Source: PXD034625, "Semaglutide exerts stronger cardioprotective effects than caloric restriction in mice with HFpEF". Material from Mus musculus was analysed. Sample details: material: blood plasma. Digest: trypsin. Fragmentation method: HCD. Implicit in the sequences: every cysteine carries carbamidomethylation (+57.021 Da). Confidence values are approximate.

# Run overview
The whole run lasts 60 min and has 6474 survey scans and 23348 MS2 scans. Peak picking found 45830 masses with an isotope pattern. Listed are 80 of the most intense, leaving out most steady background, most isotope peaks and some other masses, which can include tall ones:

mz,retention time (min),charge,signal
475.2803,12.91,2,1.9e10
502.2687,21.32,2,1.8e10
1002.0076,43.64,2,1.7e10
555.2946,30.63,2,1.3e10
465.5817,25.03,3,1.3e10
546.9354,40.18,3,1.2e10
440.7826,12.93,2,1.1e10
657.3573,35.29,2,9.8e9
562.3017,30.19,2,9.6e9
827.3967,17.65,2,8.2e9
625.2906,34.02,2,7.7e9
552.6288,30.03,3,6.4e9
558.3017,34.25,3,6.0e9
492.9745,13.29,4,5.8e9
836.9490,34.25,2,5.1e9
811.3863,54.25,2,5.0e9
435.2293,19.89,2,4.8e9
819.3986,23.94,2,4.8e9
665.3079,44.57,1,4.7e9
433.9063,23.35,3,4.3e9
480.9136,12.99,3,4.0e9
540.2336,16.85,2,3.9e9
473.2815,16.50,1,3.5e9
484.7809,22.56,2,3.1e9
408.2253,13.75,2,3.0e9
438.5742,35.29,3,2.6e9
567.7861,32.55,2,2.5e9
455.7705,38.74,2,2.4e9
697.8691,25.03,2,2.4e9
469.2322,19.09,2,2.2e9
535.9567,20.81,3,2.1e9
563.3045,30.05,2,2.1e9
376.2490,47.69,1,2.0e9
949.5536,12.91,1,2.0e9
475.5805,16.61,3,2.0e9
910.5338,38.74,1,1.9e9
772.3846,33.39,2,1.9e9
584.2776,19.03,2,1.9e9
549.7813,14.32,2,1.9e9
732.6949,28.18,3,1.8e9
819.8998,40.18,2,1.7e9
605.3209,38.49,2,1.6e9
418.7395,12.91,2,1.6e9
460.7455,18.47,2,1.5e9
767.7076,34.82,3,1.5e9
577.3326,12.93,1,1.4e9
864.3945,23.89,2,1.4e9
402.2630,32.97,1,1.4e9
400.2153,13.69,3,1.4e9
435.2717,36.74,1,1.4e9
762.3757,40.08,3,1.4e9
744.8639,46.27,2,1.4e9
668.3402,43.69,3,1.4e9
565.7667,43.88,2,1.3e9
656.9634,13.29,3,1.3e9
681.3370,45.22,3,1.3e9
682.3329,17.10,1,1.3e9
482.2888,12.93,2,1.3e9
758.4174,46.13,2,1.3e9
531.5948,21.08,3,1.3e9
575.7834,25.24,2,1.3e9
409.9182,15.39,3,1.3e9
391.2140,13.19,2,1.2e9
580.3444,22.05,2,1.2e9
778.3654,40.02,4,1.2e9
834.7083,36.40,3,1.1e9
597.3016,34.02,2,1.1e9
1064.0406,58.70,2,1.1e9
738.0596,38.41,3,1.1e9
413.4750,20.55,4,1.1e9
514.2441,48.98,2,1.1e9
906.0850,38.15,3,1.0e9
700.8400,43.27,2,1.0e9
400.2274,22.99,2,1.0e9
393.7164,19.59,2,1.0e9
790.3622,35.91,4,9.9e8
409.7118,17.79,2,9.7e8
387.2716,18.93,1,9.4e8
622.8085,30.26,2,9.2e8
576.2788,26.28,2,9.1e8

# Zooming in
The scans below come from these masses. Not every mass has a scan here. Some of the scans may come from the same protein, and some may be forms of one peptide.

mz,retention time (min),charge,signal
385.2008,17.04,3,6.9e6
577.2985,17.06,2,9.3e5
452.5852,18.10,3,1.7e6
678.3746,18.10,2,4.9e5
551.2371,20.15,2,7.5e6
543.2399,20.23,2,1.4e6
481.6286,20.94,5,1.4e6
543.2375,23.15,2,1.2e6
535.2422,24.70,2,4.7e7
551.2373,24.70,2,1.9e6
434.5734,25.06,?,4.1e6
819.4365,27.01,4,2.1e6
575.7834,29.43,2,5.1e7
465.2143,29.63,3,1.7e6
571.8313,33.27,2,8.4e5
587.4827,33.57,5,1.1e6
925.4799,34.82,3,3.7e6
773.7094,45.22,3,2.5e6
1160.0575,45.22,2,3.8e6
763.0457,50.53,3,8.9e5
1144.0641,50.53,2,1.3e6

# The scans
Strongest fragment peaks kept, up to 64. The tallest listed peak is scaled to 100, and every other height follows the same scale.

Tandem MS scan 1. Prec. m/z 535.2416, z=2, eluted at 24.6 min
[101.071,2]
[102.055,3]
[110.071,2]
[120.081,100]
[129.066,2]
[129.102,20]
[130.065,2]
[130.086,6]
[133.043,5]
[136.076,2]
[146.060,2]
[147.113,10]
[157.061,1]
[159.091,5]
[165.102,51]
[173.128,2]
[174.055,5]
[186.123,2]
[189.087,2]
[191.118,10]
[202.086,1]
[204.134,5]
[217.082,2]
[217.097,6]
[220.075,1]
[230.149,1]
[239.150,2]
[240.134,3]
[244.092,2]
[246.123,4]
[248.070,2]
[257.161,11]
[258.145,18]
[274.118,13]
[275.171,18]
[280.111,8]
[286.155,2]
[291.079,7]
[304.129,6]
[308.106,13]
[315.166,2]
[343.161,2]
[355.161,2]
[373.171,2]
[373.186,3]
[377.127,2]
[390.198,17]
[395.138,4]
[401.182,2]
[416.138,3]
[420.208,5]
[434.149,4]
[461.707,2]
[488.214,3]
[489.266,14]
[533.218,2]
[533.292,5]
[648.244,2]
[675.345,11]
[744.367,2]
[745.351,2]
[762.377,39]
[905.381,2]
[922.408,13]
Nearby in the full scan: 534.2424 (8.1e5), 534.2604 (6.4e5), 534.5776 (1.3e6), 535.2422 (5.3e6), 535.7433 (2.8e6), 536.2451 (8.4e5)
Interpretation: FCSWVDQK
Estimated probability: 0.99
Close rivals: -
Peaks accounted for: 120.081 imm F | 762.377 y6 | 129.102 y1-H2O | 258.145 y2-NH3 | 275.171 y2 | 390.198 y3 | 489.266 y4 | 274.118 int(SW) | 922.408 y7 | 308.106 b2 | 675.345 y5 | 257.161 y2-H2O | 147.113 y1 | 280.111 a2 | 130.086 y1-NH3 | 133.043 imm C(cam) | 159.091 imm W | 434.149 int(CSW) | 246.123 int(SW-CO) | 395.138 b3 | 373.186 int(SWV) | 488.214 int(SWVD) | 416.138 int(CSW-H2O) | 248.070 int(CS) | 244.092 int(DQ) | 101.071 imm Q | 401.182 int(WVD) | 377.127 b3-H2O | 373.171 y3-NH3 | 905.381 y7-NH3 | 745.351 y6-NH3 | 343.161 int(VDQ) | 744.367 y6-H2O | 461.707 y7++ | 533.218 int(CSWV) | 286.155 int(WV) | 220.075 int(CS-CO)

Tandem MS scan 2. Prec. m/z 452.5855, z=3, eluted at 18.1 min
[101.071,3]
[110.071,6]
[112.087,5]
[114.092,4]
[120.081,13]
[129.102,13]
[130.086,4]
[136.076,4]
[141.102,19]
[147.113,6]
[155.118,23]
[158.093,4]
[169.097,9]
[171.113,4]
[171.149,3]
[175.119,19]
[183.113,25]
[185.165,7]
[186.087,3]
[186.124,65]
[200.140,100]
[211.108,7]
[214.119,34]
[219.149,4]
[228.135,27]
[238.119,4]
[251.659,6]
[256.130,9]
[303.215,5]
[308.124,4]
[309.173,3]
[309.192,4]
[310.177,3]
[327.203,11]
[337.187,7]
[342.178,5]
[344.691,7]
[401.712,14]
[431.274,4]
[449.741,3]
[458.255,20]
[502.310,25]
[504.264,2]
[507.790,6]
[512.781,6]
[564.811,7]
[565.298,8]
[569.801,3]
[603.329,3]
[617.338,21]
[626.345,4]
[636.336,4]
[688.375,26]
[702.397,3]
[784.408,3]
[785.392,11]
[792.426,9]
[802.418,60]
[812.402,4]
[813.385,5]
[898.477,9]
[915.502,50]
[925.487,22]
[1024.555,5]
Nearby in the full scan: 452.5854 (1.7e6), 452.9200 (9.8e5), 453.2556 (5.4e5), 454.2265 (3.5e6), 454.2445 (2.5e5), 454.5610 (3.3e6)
Interpretation: NINVLNADAQKR
Estimated probability: 0.99
Close rivals: -
Peaks accounted for: 200.140 a2 | 186.124 int(NV-CO) | 802.418 y7 | 915.502 y8 | 214.119 int(NV) | 228.135 b2 | 688.375 y6 | 502.310 y4 | 617.338 y5 | 458.255 y8++ | 175.119 y1 | 401.712 y7++ | 785.392 y7-NH3 | 327.203 int(INV) | 898.477 y8-NH3 | 344.691 y6++ | 211.108 b2-NH3 | 564.811 y10++ | 507.790 y9++ | 251.659 y4++ | 112.087 imm R-NH3 | 342.178 b3 | 303.215 y2 | 431.274 y3 | 158.093 y1-NH3 | 449.741 y8-NH3++ | 309.173 y5++ | 784.408 y7-H2O | 101.071 imm Q | 186.087 int(NA)

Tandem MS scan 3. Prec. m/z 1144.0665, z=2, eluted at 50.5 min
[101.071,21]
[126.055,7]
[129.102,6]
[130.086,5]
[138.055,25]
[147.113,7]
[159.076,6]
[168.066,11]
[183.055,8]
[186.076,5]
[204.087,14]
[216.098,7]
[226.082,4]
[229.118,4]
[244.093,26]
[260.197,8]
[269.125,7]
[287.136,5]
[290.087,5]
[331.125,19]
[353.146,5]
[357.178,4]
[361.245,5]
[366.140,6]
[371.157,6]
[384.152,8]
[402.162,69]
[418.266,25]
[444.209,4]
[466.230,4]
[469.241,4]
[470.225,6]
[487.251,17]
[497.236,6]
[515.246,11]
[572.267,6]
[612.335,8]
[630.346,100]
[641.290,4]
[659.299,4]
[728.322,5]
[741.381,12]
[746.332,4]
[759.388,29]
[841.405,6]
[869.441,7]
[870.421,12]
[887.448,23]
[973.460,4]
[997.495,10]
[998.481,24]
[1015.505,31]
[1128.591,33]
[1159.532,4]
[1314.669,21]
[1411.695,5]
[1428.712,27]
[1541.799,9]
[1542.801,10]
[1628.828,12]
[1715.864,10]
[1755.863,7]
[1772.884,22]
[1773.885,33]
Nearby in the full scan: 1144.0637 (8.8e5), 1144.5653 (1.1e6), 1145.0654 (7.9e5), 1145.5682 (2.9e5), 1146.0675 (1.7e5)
Interpretation: ASQDIGSSLNWLQQEPDGTIK
Estimated probability: 0.99
Close rivals: -
Peaks accounted for: 630.346 y6 | 402.162 b4 | 1773.885 y16 iso1 | 1128.591 y10 | 1015.505 y9 | 759.388 y7 | 1428.712 y12 | 244.093 int(QD) | 418.266 y4 | 998.481 y9-NH3 | 887.448 y8 | 1772.884 y16 | 101.071 imm Q | 1314.669 y11 | 331.125 int(SQD) | 487.251 a5 | 870.421 y8-NH3 | 741.381 y7-H2O | 1628.828 y14 | 515.246 b5 | 1542.801 y13 iso1 | 997.495 y9-H2O | 1715.864 y15 | 1541.799 y13 | 384.152 b4-H2O | 260.197 y2 | 612.335 y6-H2O | 1755.863 y16-NH3 | 869.441 y8-H2O | 147.113 y1 | 216.098 int(SQ) | 269.125 b3-H2O | 129.102 y1-H2O | 159.076 b2 | 572.267 b6 | 371.157 int(PDGT) | 497.236 b5-H2O | 841.405 b9-H2O | 728.322 b8-H2O | 130.086 y1-NH3 | 361.245 y3 | 287.136 b3 | 1411.695 y12-NH3 | 1159.532 b11 | 746.332 b8 | 641.290 b7-H2O | 357.178 int(QDI) | 229.118 int(DI) | 659.299 b7 | 444.209 int(SQDI) | 973.460 b10

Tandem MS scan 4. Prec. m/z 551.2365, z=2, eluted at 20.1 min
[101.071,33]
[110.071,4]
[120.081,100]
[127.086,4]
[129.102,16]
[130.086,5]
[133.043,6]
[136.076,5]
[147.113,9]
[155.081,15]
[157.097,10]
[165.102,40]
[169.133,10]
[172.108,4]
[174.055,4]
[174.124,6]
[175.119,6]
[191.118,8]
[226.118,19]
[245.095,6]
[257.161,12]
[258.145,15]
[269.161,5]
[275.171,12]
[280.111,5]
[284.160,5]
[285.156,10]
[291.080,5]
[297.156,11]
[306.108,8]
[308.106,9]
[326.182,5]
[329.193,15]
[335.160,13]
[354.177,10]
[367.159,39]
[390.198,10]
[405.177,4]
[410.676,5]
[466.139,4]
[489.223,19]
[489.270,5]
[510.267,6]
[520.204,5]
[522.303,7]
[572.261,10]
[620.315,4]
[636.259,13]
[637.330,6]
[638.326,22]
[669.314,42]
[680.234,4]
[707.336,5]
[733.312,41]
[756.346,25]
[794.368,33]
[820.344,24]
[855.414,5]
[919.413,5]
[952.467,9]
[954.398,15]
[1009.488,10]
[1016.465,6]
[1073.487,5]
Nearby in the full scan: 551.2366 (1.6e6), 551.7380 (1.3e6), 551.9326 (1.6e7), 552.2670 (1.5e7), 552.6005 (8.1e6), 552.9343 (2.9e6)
Against scan 1, this peptide measures about 31.99 Da heavier. The peaks in common include scan 1's b2, y1, y2, y3 and y4. Shifted by that mass: scan 1's y5 to 707.336, y6 to 794.368, y7 to 954.398.
Interpretation: FCSW(+31.99)VDQK
Estimated probability: 0.90
Close rivals: -
Peaks accounted for: 120.081 imm F | 101.071 imm Q | 794.368 y6 | 129.102 y1-H2O | 258.145 y2-NH3 | 954.398 y7 | 275.171 y2 | 257.161 y2-H2O | 390.198 y3 | 147.113 y1 | 308.106 b2 | 133.043 imm C(cam) | 489.270 y4 | 280.111 a2 | 130.086 y1-NH3 | 707.336 y5 | 520.204 int(SW(+31.99)VD) | 466.139 int(CSW(+31.99)) | 405.177 int(SW(+31.99)V)

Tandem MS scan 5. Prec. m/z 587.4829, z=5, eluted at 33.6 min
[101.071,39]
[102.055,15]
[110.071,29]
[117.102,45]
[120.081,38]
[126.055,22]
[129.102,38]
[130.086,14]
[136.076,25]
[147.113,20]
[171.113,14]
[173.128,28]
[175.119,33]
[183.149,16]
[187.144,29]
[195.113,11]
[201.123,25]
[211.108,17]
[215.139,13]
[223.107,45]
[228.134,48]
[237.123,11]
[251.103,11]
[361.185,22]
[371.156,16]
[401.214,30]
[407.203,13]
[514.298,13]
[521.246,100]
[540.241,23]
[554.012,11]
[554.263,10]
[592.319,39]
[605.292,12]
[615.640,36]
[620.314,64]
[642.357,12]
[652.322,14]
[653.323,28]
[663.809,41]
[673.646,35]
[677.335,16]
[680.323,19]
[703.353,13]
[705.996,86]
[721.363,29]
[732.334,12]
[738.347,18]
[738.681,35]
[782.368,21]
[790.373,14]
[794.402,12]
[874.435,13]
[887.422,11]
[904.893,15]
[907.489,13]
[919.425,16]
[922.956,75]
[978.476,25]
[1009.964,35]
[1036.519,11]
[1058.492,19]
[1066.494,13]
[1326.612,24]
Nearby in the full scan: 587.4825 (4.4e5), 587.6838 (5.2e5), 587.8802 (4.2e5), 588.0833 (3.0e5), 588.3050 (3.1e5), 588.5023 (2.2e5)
Interpretation: RSYNVTPPPIEESHPYFHEIYSDR
Estimated probability: 0.99
Close rivals: -
Peaks accounted for: 521.246 b4 | 705.996 y17+++ | 620.314 b5 | 223.107 int(SY-CO) | 663.809 y10++ | 592.319 a5 | 120.081 imm F | 673.646 y16+++ | 738.681 y18+++ iso1 | 1009.964 y16++ | 175.119 y1 | 721.363 b6 | 110.071 imm H | 653.323 y5 | 173.128 int(VT-CO) | 136.076 imm Y | 201.123 int(VT) | 1326.612 y10 | 540.241 y4 | 361.185 b6++ | 782.368 y6 | 1058.492 y17++ | 738.347 y18+++ | 919.425 y7 | 102.055 imm E | 904.893 y14++ | 1066.494 y8 | 407.203 b3 | 703.353 b6-H2O | 732.334 y11++ | 251.103 int(SY) | 195.113 int(PP)

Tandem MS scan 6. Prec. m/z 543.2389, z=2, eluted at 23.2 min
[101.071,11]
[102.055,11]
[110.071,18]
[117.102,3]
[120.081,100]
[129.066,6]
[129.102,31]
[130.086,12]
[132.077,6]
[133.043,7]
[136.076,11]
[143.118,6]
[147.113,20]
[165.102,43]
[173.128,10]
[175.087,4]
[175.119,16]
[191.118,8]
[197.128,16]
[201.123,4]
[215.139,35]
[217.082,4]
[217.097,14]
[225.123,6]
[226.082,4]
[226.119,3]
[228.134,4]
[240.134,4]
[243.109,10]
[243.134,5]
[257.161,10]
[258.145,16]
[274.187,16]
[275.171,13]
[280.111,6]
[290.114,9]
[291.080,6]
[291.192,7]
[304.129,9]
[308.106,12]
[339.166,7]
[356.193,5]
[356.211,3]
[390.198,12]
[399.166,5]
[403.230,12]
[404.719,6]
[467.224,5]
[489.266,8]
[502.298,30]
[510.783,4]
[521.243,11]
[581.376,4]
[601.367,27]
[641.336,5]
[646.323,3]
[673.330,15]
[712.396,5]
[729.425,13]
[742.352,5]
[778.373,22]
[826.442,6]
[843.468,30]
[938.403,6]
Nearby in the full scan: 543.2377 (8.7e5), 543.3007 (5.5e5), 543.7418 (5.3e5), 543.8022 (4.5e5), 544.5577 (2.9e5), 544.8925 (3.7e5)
Against scan 1, this peptide measures about 15.99 Da heavier. The peaks in common include that scan's b2, y1, y2, y3 and y4. Shifted by that mass: that scan's y6 to 778.373, y7 to 938.403.
Interpretation: FCSW(+15.99)VDQK
Estimated probability: 0.75
Close rivals: -
Peaks accounted for: 120.081 imm F | 129.102 y1-H2O | 778.373 y6 | 147.113 y1 | 258.145 y2-NH3 | 673.330 y5-H2O | 275.171 y2 | 130.086 y1-NH3 | 390.198 y3 | 308.106 b2 | 101.071 imm Q | 257.161 y2-H2O | 489.266 y4 | 133.043 imm C(cam) | 938.403 y7 | 280.111 a2

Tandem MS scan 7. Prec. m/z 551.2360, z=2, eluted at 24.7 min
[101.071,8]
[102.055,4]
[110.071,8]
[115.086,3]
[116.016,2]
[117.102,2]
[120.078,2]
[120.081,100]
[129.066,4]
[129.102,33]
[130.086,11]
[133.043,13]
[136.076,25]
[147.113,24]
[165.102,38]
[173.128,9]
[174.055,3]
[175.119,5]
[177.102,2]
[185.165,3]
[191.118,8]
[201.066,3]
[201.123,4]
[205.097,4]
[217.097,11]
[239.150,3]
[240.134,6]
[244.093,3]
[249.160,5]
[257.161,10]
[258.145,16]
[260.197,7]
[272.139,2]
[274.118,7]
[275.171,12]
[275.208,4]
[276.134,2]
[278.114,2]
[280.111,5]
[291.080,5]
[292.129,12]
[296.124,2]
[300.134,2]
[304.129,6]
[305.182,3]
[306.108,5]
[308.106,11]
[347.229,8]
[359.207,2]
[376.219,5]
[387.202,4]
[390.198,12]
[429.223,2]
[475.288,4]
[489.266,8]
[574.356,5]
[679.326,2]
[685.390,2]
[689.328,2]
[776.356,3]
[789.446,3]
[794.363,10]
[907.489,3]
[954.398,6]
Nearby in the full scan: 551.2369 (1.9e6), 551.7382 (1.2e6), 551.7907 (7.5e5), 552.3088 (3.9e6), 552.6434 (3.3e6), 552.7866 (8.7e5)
The same precursor as scan 4, but 5 min later. The peaks in common include that scan's b2, y1, y2, y3, y4, y6 and y7.
Interpretation: FCSW(+31.99)VDQK
Estimated probability: 0.90
Close rivals: -
Peaks accounted for: 120.081 imm F | 129.102 y1-H2O | 147.113 y1 | 258.145 y2-NH3 | 133.043 imm C(cam) | 275.171 y2 | 390.198 y3 | 130.086 y1-NH3 | 308.106 b2 | 794.363 y6 | 257.161 y2-H2O | 489.266 y4 | 101.071 imm Q | 954.398 y7 | 280.111 a2 | 306.108 int(SW(+31.99)) | 244.093 int(DQ) | 776.356 y6-H2O | 278.114 int(SW(+31.99)-CO) | 689.328 y5-H2O

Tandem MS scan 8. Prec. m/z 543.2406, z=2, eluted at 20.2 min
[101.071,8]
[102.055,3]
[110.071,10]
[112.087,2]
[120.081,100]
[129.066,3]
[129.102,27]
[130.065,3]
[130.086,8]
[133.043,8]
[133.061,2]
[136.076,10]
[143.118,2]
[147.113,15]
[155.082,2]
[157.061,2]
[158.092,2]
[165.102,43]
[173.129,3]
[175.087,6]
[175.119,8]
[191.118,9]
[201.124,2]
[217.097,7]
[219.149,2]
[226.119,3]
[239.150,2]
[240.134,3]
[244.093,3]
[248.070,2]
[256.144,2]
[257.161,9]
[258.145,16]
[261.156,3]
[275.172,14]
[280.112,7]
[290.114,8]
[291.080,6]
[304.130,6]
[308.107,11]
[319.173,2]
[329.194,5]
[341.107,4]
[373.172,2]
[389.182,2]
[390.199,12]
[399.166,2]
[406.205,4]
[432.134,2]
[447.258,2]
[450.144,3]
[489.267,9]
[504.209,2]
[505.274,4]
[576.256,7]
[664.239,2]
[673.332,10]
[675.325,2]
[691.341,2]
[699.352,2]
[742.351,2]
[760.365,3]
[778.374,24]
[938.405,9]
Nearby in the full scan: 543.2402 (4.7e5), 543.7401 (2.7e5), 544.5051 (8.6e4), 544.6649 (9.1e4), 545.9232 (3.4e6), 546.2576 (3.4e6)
Against scan 1, this peptide measures about 16.00 Da heavier. The peaks in common include that scan's b2, y1, y2, y3 and y4. Moved by the same mass: scan 1's y5 to 691.341, y6 to 778.374, y7 to 938.405.
Interpretation: FCSW(+15.99)VDQK
Estimated probability: 0.90
Close rivals: -
Peaks accounted for: 120.081 imm F | 129.102 y1-H2O | 778.374 y6 | 258.145 y2-NH3 | 147.113 y1 | 275.172 y2 | 390.199 y3 | 308.107 b2 | 673.332 y5-H2O | 938.405 y7 | 489.267 y4 | 257.161 y2-H2O | 130.086 y1-NH3 | 133.043 imm C(cam) | 290.114 int(SW(+15.99)) | 101.071 imm Q | 280.112 a2 | 760.365 y6-H2O | 450.144 int(CSW(+15.99)) | 244.093 int(DQ) | 691.341 y5 | 373.172 y3-NH3 | 504.209 int(SW(+15.99)VD) | 389.182 int(SW(+15.99)V) | 248.070 int(CS) | 432.134 int(CSW(+15.99)-H2O)

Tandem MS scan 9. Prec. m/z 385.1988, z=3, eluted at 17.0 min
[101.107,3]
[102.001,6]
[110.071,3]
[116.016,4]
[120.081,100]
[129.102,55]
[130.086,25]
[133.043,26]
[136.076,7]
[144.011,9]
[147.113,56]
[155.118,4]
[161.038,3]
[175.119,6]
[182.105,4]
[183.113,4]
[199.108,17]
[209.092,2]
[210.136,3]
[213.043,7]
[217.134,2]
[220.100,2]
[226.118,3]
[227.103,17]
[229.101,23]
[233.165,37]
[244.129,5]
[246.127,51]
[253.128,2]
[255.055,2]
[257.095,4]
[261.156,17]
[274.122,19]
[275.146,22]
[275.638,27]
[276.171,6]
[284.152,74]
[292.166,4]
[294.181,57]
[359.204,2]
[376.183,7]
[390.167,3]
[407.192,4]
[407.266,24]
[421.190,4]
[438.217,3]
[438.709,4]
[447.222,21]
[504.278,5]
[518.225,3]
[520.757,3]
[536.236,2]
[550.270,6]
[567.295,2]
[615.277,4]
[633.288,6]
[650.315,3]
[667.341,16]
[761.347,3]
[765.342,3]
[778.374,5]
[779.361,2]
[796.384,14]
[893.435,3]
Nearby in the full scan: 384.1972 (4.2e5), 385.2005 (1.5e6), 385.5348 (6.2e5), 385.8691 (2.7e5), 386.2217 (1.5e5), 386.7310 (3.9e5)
Interpretation: LFPEYKDNK
Estimated probability: 0.90
Close rivals: -
Peaks accounted for: 120.081 imm F | 147.113 y1 | 129.102 y1-H2O | 233.165 a2 | 130.086 y1-NH3 | 447.222 b7++ | 667.341 y5 | 796.384 y6 | 136.076 imm Y | 376.183 y3 | 633.288 int(PEYKD) | 244.129 y2-NH3 | 504.278 y4 | 778.374 y6-H2O | 438.709 b7-NH3++ | 407.192 int(YKD) | 893.435 b7 | 390.167 int(PEY) | 438.217 b7-H2O++ | 650.315 b5 | 101.107 imm K | 520.757 y8++ | 779.361 y6-NH3 | 536.236 int(EYKD)

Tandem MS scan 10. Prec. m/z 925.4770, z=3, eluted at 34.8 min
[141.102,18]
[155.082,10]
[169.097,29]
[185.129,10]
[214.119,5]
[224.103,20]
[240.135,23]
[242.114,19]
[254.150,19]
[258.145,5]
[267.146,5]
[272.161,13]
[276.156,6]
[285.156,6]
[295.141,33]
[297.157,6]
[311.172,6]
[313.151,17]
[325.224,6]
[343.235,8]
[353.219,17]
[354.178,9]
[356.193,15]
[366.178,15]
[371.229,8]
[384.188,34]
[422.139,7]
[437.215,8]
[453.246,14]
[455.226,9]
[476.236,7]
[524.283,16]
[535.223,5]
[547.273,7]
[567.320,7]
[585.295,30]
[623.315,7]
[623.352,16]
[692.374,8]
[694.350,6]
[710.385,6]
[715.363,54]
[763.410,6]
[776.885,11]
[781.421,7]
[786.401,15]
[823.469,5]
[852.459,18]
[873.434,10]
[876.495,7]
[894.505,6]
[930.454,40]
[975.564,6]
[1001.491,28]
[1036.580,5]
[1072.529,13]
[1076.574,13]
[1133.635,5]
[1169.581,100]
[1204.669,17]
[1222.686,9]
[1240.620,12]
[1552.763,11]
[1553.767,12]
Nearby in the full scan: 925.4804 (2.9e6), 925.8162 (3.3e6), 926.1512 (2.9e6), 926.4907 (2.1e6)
Interpretation: LASVPAGGAVAVSAAPGSAAPAAGSAPAAAEEK
Estimated probability: 0.90
Close rivals: -
Peaks accounted for: 1169.581 y13 | 715.363 y7 | 930.454 y10 | 384.188 int(PGSAA) | 585.295 y13++ | 169.097 int(PA) | 1001.491 y11 | 240.135 int(AAP) | 224.103 int(PGS-H2O) | 254.150 b3-H2O | 242.114 int(PGS) | 141.102 int(PA-CO) | 313.151 int(APGS) | 353.219 b4-H2O | 1204.669 b15-H2O | 786.401 y8 | 453.246 int(PAGGAV) | 272.161 b3 | 1072.529 y12 | 1240.620 y14 | 1553.767 y18 iso1 | 1552.763 y18 | 776.885 y18++ | 873.434 y9 | 155.082 int(PG) | 185.129 b2 | 354.178 int(PAGGA) | 455.226 int(PAAGSA) | 1222.686 b15 | 437.215 y9++ | 343.235 a4 | 371.229 b4 | 476.236 y4 | 547.273 y5 | 876.495 b11-H2O | 975.564 b12-H2O | 311.172 int(AAPA) | 285.156 int(GGAV) | 894.505 b11 | 276.156 y2 | 297.157 int(AAPG) | 214.119 int(AAA) | 1133.635 b14-H2O | 823.469 b10 | 258.145 y2-H2O

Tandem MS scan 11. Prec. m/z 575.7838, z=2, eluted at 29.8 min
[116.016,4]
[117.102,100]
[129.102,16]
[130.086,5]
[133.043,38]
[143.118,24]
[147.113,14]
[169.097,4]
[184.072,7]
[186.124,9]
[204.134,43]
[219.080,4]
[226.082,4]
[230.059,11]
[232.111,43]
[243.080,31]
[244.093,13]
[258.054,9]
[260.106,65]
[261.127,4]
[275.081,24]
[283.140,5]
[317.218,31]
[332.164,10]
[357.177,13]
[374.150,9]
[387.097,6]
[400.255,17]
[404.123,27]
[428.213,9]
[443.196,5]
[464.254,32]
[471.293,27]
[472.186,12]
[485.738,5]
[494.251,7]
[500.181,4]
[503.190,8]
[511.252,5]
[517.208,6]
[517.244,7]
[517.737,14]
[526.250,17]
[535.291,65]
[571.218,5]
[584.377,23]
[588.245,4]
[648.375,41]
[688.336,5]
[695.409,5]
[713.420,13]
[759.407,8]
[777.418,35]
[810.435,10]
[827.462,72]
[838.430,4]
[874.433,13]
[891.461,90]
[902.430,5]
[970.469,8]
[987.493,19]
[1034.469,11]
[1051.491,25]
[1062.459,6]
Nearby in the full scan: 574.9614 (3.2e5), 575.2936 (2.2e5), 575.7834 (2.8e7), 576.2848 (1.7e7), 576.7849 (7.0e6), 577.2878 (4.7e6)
Interpretation: VCNELAM(+15.99)LGK
Estimated probability: 0.99
Close rivals: -
Peaks accounted for: 891.461 y8 | 827.462 y8-CH4SO | 535.291 y5 | 260.106 b2 | 232.111 a2 | 204.134 y2 | 648.375 y6 | 133.043 imm C(cam) | 777.418 y7 | 464.254 y4 | 317.218 y3 | 471.293 y5-CH4SO | 404.123 int(CNE) | 1051.491 y9 | 275.081 int(CN) | 584.377 y6-CH4SO | 987.493 y9-CH4SO | 400.255 y4-CH4SO | 526.250 y9++ | 129.102 y1-H2O | 147.113 y1 | 517.737 y9-NH3++ | 874.433 y8-NH3 | 713.420 y7-CH4SO | 244.093 int(NE) | 357.177 int(NEL) | 1034.469 y9-NH3 | 332.164 int(LAM(+15.99)) | 428.213 int(NELA) | 186.124 y2-H2O | 374.150 b3 | 759.407 y7-H2O | 503.190 b4 | 494.251 y9-CH4SO++ | 517.244 y9-H2O++ | 517.208 int(CNEL) | 130.086 y1-NH3 | 219.080 int(AM(+15.99)) | 226.082 int(NE-H2O) | 261.127 int(M(+15.99)L)

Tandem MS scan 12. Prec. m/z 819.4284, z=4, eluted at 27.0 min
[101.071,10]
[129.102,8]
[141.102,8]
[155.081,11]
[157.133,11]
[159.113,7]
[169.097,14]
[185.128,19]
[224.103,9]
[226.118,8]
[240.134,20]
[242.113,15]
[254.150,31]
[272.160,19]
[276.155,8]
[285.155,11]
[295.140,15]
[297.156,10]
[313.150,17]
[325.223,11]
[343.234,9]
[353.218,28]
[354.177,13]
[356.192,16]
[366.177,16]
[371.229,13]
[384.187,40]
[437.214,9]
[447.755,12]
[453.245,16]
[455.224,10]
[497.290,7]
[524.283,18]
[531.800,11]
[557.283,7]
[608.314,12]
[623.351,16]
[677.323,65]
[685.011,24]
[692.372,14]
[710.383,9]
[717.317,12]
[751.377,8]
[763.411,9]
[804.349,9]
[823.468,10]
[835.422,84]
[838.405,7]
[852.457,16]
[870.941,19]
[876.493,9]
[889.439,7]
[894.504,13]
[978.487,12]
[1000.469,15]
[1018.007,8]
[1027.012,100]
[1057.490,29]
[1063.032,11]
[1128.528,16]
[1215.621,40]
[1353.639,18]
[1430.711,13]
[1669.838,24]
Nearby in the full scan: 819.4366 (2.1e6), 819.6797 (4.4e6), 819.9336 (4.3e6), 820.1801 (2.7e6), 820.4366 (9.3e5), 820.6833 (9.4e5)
Compared with scan 10, this peptide measures about 500.28 Da heavier. Recurring here: that scan's b2, b3, b4, b10, b11 and y2. Moved by the same mass, divided by the ion's charge: scan 10's y7 to 1215.621 (y11 here), y10 to 1430.711 (y14 here), y13 to 1669.838 (y17 here), y13++ to 835.422 (y17++ here), y18++ to 1027.012 (y22++ here).
Interpretation: LASVPAGGAVAVSAAPGSAAPAAGSAPAAAEEKKDEK
Estimated probability: 0.90
Close rivals: -
Peaks accounted for: 1027.012 y22++ | 835.422 y17++ | 384.187 int(PGSAA) | 1215.621 y11 | 254.150 b3-H2O | 353.218 b4-H2O | 1669.838 y17 | 685.011 y22+++ | 240.134 int(AAP) | 870.941 y18++ | 185.128 b2 | 272.160 b3 | 313.150 int(APGS) | 453.245 int(PAGGAV) | 242.113 int(PGS) | 169.097 int(PA) | 1430.711 y14 | 354.177 int(PAGGA) | 894.504 b11 | 371.229 b4 | 978.487 y21++ | 608.314 y11++ | 157.133 a2 | 155.081 int(PG) | 823.468 b10 | 297.156 int(AAPG) | 455.224 int(PAAGSA) | 224.103 int(PGS-H2O) | 343.234 a4 | 876.493 b11-H2O | 276.155 y2 | 1018.007 y22-H2O++ | 226.118 int(PAG) | 129.102 y1-H2O | 751.377 y15++ | 141.102 int(PA-CO) | 557.283 y17+++
Further peaks fit a co-eluting peptide: VGQPGAAGPVSPMCPGR (2+, m/z 819.40): 285.155 b3 | 717.317 y6 | 804.349 y7 | 1000.469 y9 | 1057.490 y10 | 1128.528 y11 | 1353.639 y14

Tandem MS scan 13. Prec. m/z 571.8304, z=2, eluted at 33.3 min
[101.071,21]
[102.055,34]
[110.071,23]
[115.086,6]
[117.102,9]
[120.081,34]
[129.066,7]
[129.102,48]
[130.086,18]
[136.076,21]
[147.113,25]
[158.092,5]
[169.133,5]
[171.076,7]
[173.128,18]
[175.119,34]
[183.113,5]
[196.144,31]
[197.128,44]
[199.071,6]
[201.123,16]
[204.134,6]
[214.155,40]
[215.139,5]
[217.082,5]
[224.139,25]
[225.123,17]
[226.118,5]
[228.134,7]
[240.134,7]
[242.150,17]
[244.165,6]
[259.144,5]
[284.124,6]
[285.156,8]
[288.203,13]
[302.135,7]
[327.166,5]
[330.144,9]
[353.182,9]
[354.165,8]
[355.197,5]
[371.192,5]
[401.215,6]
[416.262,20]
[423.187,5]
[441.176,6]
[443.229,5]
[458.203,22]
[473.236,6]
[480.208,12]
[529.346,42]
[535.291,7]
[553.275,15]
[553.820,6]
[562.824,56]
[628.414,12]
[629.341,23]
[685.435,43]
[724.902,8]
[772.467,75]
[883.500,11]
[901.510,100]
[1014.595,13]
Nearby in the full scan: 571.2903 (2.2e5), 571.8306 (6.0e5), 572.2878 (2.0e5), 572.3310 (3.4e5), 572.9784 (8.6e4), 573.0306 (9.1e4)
Interpretation: QLESGVLQIR
Estimated probability: 0.99
Close rivals: -
Peaks accounted for: 901.510 y8 | 772.467 y7 | 562.824 p-H2O++ | 685.435 y6 | 529.346 y4 | 214.155 a2 | 175.119 y1 | 102.055 imm E | 224.139 b2-H2O | 101.071 a1 | 416.262 y3 | 225.123 b2-NH3 | 242.150 b2 | 288.203 y2 | 1014.595 y9 | 628.414 y5 | 883.500 y8-H2O | 353.182 b3-H2O | 354.165 b3-NH3 | 199.071 int(ES-H2O) | 371.192 b3 | 158.092 y1-NH3 | 217.082 int(ES)

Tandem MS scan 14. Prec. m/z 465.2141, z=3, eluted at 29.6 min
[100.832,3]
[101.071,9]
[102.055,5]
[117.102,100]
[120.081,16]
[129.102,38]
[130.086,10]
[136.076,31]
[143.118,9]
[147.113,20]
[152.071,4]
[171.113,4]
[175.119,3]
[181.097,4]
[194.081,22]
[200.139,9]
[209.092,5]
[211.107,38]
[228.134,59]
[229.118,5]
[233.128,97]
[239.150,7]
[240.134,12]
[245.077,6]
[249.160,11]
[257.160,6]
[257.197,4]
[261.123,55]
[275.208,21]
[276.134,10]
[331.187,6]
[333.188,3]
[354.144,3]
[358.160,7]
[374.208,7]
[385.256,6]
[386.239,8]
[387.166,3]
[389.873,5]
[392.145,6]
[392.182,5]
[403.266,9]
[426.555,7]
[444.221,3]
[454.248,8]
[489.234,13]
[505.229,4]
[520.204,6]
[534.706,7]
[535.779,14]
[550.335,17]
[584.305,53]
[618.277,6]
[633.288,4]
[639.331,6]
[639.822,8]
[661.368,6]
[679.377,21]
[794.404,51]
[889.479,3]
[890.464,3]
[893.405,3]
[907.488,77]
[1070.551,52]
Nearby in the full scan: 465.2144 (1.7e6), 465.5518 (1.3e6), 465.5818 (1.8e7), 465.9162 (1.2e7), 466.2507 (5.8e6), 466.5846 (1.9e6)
Interpretation: no confident match
A peptide near this m/z would explain some peaks: VQPYLDEFQKK (3+, m/z 465.58): 147.113 y1 | 228.134 b2 | 275.208 y2 | 403.266 y3 | 550.335 y4 | 679.377 y5 | 794.404 y6 | 907.488 y7 | 1070.551 y8

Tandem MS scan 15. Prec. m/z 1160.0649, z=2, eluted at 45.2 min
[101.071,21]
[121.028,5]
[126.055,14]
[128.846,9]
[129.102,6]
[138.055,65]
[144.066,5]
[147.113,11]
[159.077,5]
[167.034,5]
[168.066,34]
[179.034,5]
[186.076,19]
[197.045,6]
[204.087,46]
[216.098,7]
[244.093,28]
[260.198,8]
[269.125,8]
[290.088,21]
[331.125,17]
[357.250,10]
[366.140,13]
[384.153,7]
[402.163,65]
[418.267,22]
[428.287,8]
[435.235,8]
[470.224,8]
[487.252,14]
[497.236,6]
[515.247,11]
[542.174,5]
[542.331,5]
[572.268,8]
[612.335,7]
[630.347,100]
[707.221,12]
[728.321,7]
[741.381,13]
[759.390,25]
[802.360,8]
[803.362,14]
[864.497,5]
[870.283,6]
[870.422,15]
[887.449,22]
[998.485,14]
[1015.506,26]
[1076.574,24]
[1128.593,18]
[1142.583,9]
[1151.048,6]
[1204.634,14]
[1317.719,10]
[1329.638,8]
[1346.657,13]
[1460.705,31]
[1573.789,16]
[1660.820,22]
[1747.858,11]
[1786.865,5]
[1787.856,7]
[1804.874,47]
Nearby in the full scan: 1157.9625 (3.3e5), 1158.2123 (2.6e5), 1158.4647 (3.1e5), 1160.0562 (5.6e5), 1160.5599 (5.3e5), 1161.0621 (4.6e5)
Against scan 3, this peptide measures about 32.00 Da heavier. Recurring here: that scan's y1, y2, y4, y6, y7, y8, y9 and y10. Shifted by that mass: that scan's y11 to 1346.657, y12 to 1460.705, y13 to 1573.789, y14 to 1660.820, y15 to 1747.858.
Interpretation: ASQDIGSSLNW(+31.99)LQQEPDGTIK
Estimated probability: 0.90
Close rivals: -
Peaks accounted for: 630.347 y6 | 402.163 b4 | 1804.874 y16 | 1460.705 y12 | 244.093 int(QD) | 1015.506 y9 | 759.390 y7 | 418.267 y4 | 1660.820 y14 | 887.449 y8 | 101.071 imm Q | 1128.593 y10 | 331.125 int(SQD) | 1573.789 y13 | 870.422 y8-NH3 | 998.485 y9-NH3 | 487.252 a5 | 1346.657 y11 | 741.381 y7-H2O | 1747.858 y15 | 515.247 b5 | 147.113 y1 | 260.198 y2 | 572.268 b6 | 269.125 b3-H2O | 1329.638 y11-NH3 | 1787.856 y16-NH3 | 728.321 b8-H2O | 384.153 b4-H2O | 216.098 int(SQ) | 612.335 y6-H2O | 497.236 b5-H2O | 129.102 y1-H2O | 1151.048 p-H2O++ | 1786.865 y16-H2O | 159.077 b2

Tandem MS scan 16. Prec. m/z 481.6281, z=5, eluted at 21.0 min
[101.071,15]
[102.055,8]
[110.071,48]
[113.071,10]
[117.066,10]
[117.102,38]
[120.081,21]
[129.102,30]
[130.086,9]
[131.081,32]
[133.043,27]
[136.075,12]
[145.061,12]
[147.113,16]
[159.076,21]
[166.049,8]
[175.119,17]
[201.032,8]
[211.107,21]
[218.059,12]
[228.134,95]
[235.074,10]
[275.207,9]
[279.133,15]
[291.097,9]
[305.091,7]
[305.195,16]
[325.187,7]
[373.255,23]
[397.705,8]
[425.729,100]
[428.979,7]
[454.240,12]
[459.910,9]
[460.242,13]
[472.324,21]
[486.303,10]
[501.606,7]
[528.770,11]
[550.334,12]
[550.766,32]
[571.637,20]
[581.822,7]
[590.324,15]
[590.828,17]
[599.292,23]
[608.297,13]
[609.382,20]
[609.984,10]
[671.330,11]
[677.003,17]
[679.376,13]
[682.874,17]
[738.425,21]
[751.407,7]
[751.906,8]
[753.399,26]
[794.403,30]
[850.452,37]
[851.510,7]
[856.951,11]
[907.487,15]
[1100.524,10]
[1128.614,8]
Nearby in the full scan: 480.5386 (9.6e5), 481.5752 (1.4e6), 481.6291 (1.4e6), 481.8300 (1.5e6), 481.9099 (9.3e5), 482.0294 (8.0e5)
Interpretation: ASGCSDNPNHHVNYLEHVVVR
Estimated probability: 0.99
Close rivals: -
Peaks accounted for: 110.071 imm H | 131.081 a2 | 133.043 imm C(cam) | 373.255 y3 | 159.076 b2 | 738.425 y6 | 472.324 y4 | 609.382 y5 | 571.637 y14+++ | 677.003 y17+++ | 175.119 y1 | 682.874 y11++ | 305.195 y5++ | 136.075 imm Y | 856.951 y14++ | 1128.614 y9 | 751.906 y12++ iso1 | 102.055 imm E | 851.510 y7 | 305.091 int(SGC) | 751.407 y12++

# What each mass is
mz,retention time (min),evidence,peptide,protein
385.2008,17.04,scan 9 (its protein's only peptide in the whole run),LFPEYKDNK,Ctsa (rests on one peptide)
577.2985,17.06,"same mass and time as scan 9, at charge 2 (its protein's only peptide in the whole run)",LFPEYKDNK,Ctsa (rests on one peptide)
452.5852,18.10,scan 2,NINVLNADAQKR,Golm1
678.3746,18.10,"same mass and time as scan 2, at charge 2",NINVLNADAQKR,Golm1
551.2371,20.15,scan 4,FCSW(+31.99)VDQK,Bpgm
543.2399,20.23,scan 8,FCSW(+15.99)VDQK,Bpgm
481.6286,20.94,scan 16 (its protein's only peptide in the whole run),ASGCSDNPNHHVNYLEHVVVR,Pcsk5 (rests on one peptide)
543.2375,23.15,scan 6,FCSW(+15.99)VDQK (uncertain),"Bpgm, if the peptide is right"
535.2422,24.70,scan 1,FCSWVDQK,Bpgm
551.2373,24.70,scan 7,FCSW(+31.99)VDQK,Bpgm
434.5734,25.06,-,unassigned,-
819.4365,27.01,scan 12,LASVPAGGAVAVSAAPGSAAPAAGSAPAAAEEKKDEK,Rplp2
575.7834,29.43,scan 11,VCNELAM(+15.99)LGK,Gc
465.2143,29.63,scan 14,unassigned,-
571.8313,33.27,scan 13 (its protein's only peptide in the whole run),QLESGVLQIR,Robo1 (rests on one peptide)
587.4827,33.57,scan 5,RSYNVTPPPIEESHPYFHEIYSDR,Bpgm
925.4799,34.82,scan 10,LASVPAGGAVAVSAAPGSAAPAAGSAPAAAEEK,Rplp2
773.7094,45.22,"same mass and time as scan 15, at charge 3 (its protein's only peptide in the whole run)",ASQDIGSSLNW(+31.99)LQQEPDGTIK,Wgn-scFv (rests on one peptide)
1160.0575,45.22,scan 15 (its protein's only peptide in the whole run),ASQDIGSSLNW(+31.99)LQQEPDGTIK,Wgn-scFv (rests on one peptide)
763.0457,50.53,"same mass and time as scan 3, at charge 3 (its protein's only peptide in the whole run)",ASQDIGSSLNWLQQEPDGTIK,Wgn-scFv (rests on one peptide)
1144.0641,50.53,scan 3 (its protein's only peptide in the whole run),ASQDIGSSLNWLQQEPDGTIK,Wgn-scFv (rests on one peptide)

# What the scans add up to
- Scans 1, 4, 5, 7 and 8: 2 peptides of Bisphosphoglycerate mutase (Bpgm, P15327). These scans cover residues 22-29 and 117-140 of its 259 residues. Scan 6 may belong here too.
- Scans 10 and 12: 2 peptides of Large ribosomal subunit protein P2 (Rplp2, P99027). These scans cover residues 62-98 of its 115 residues.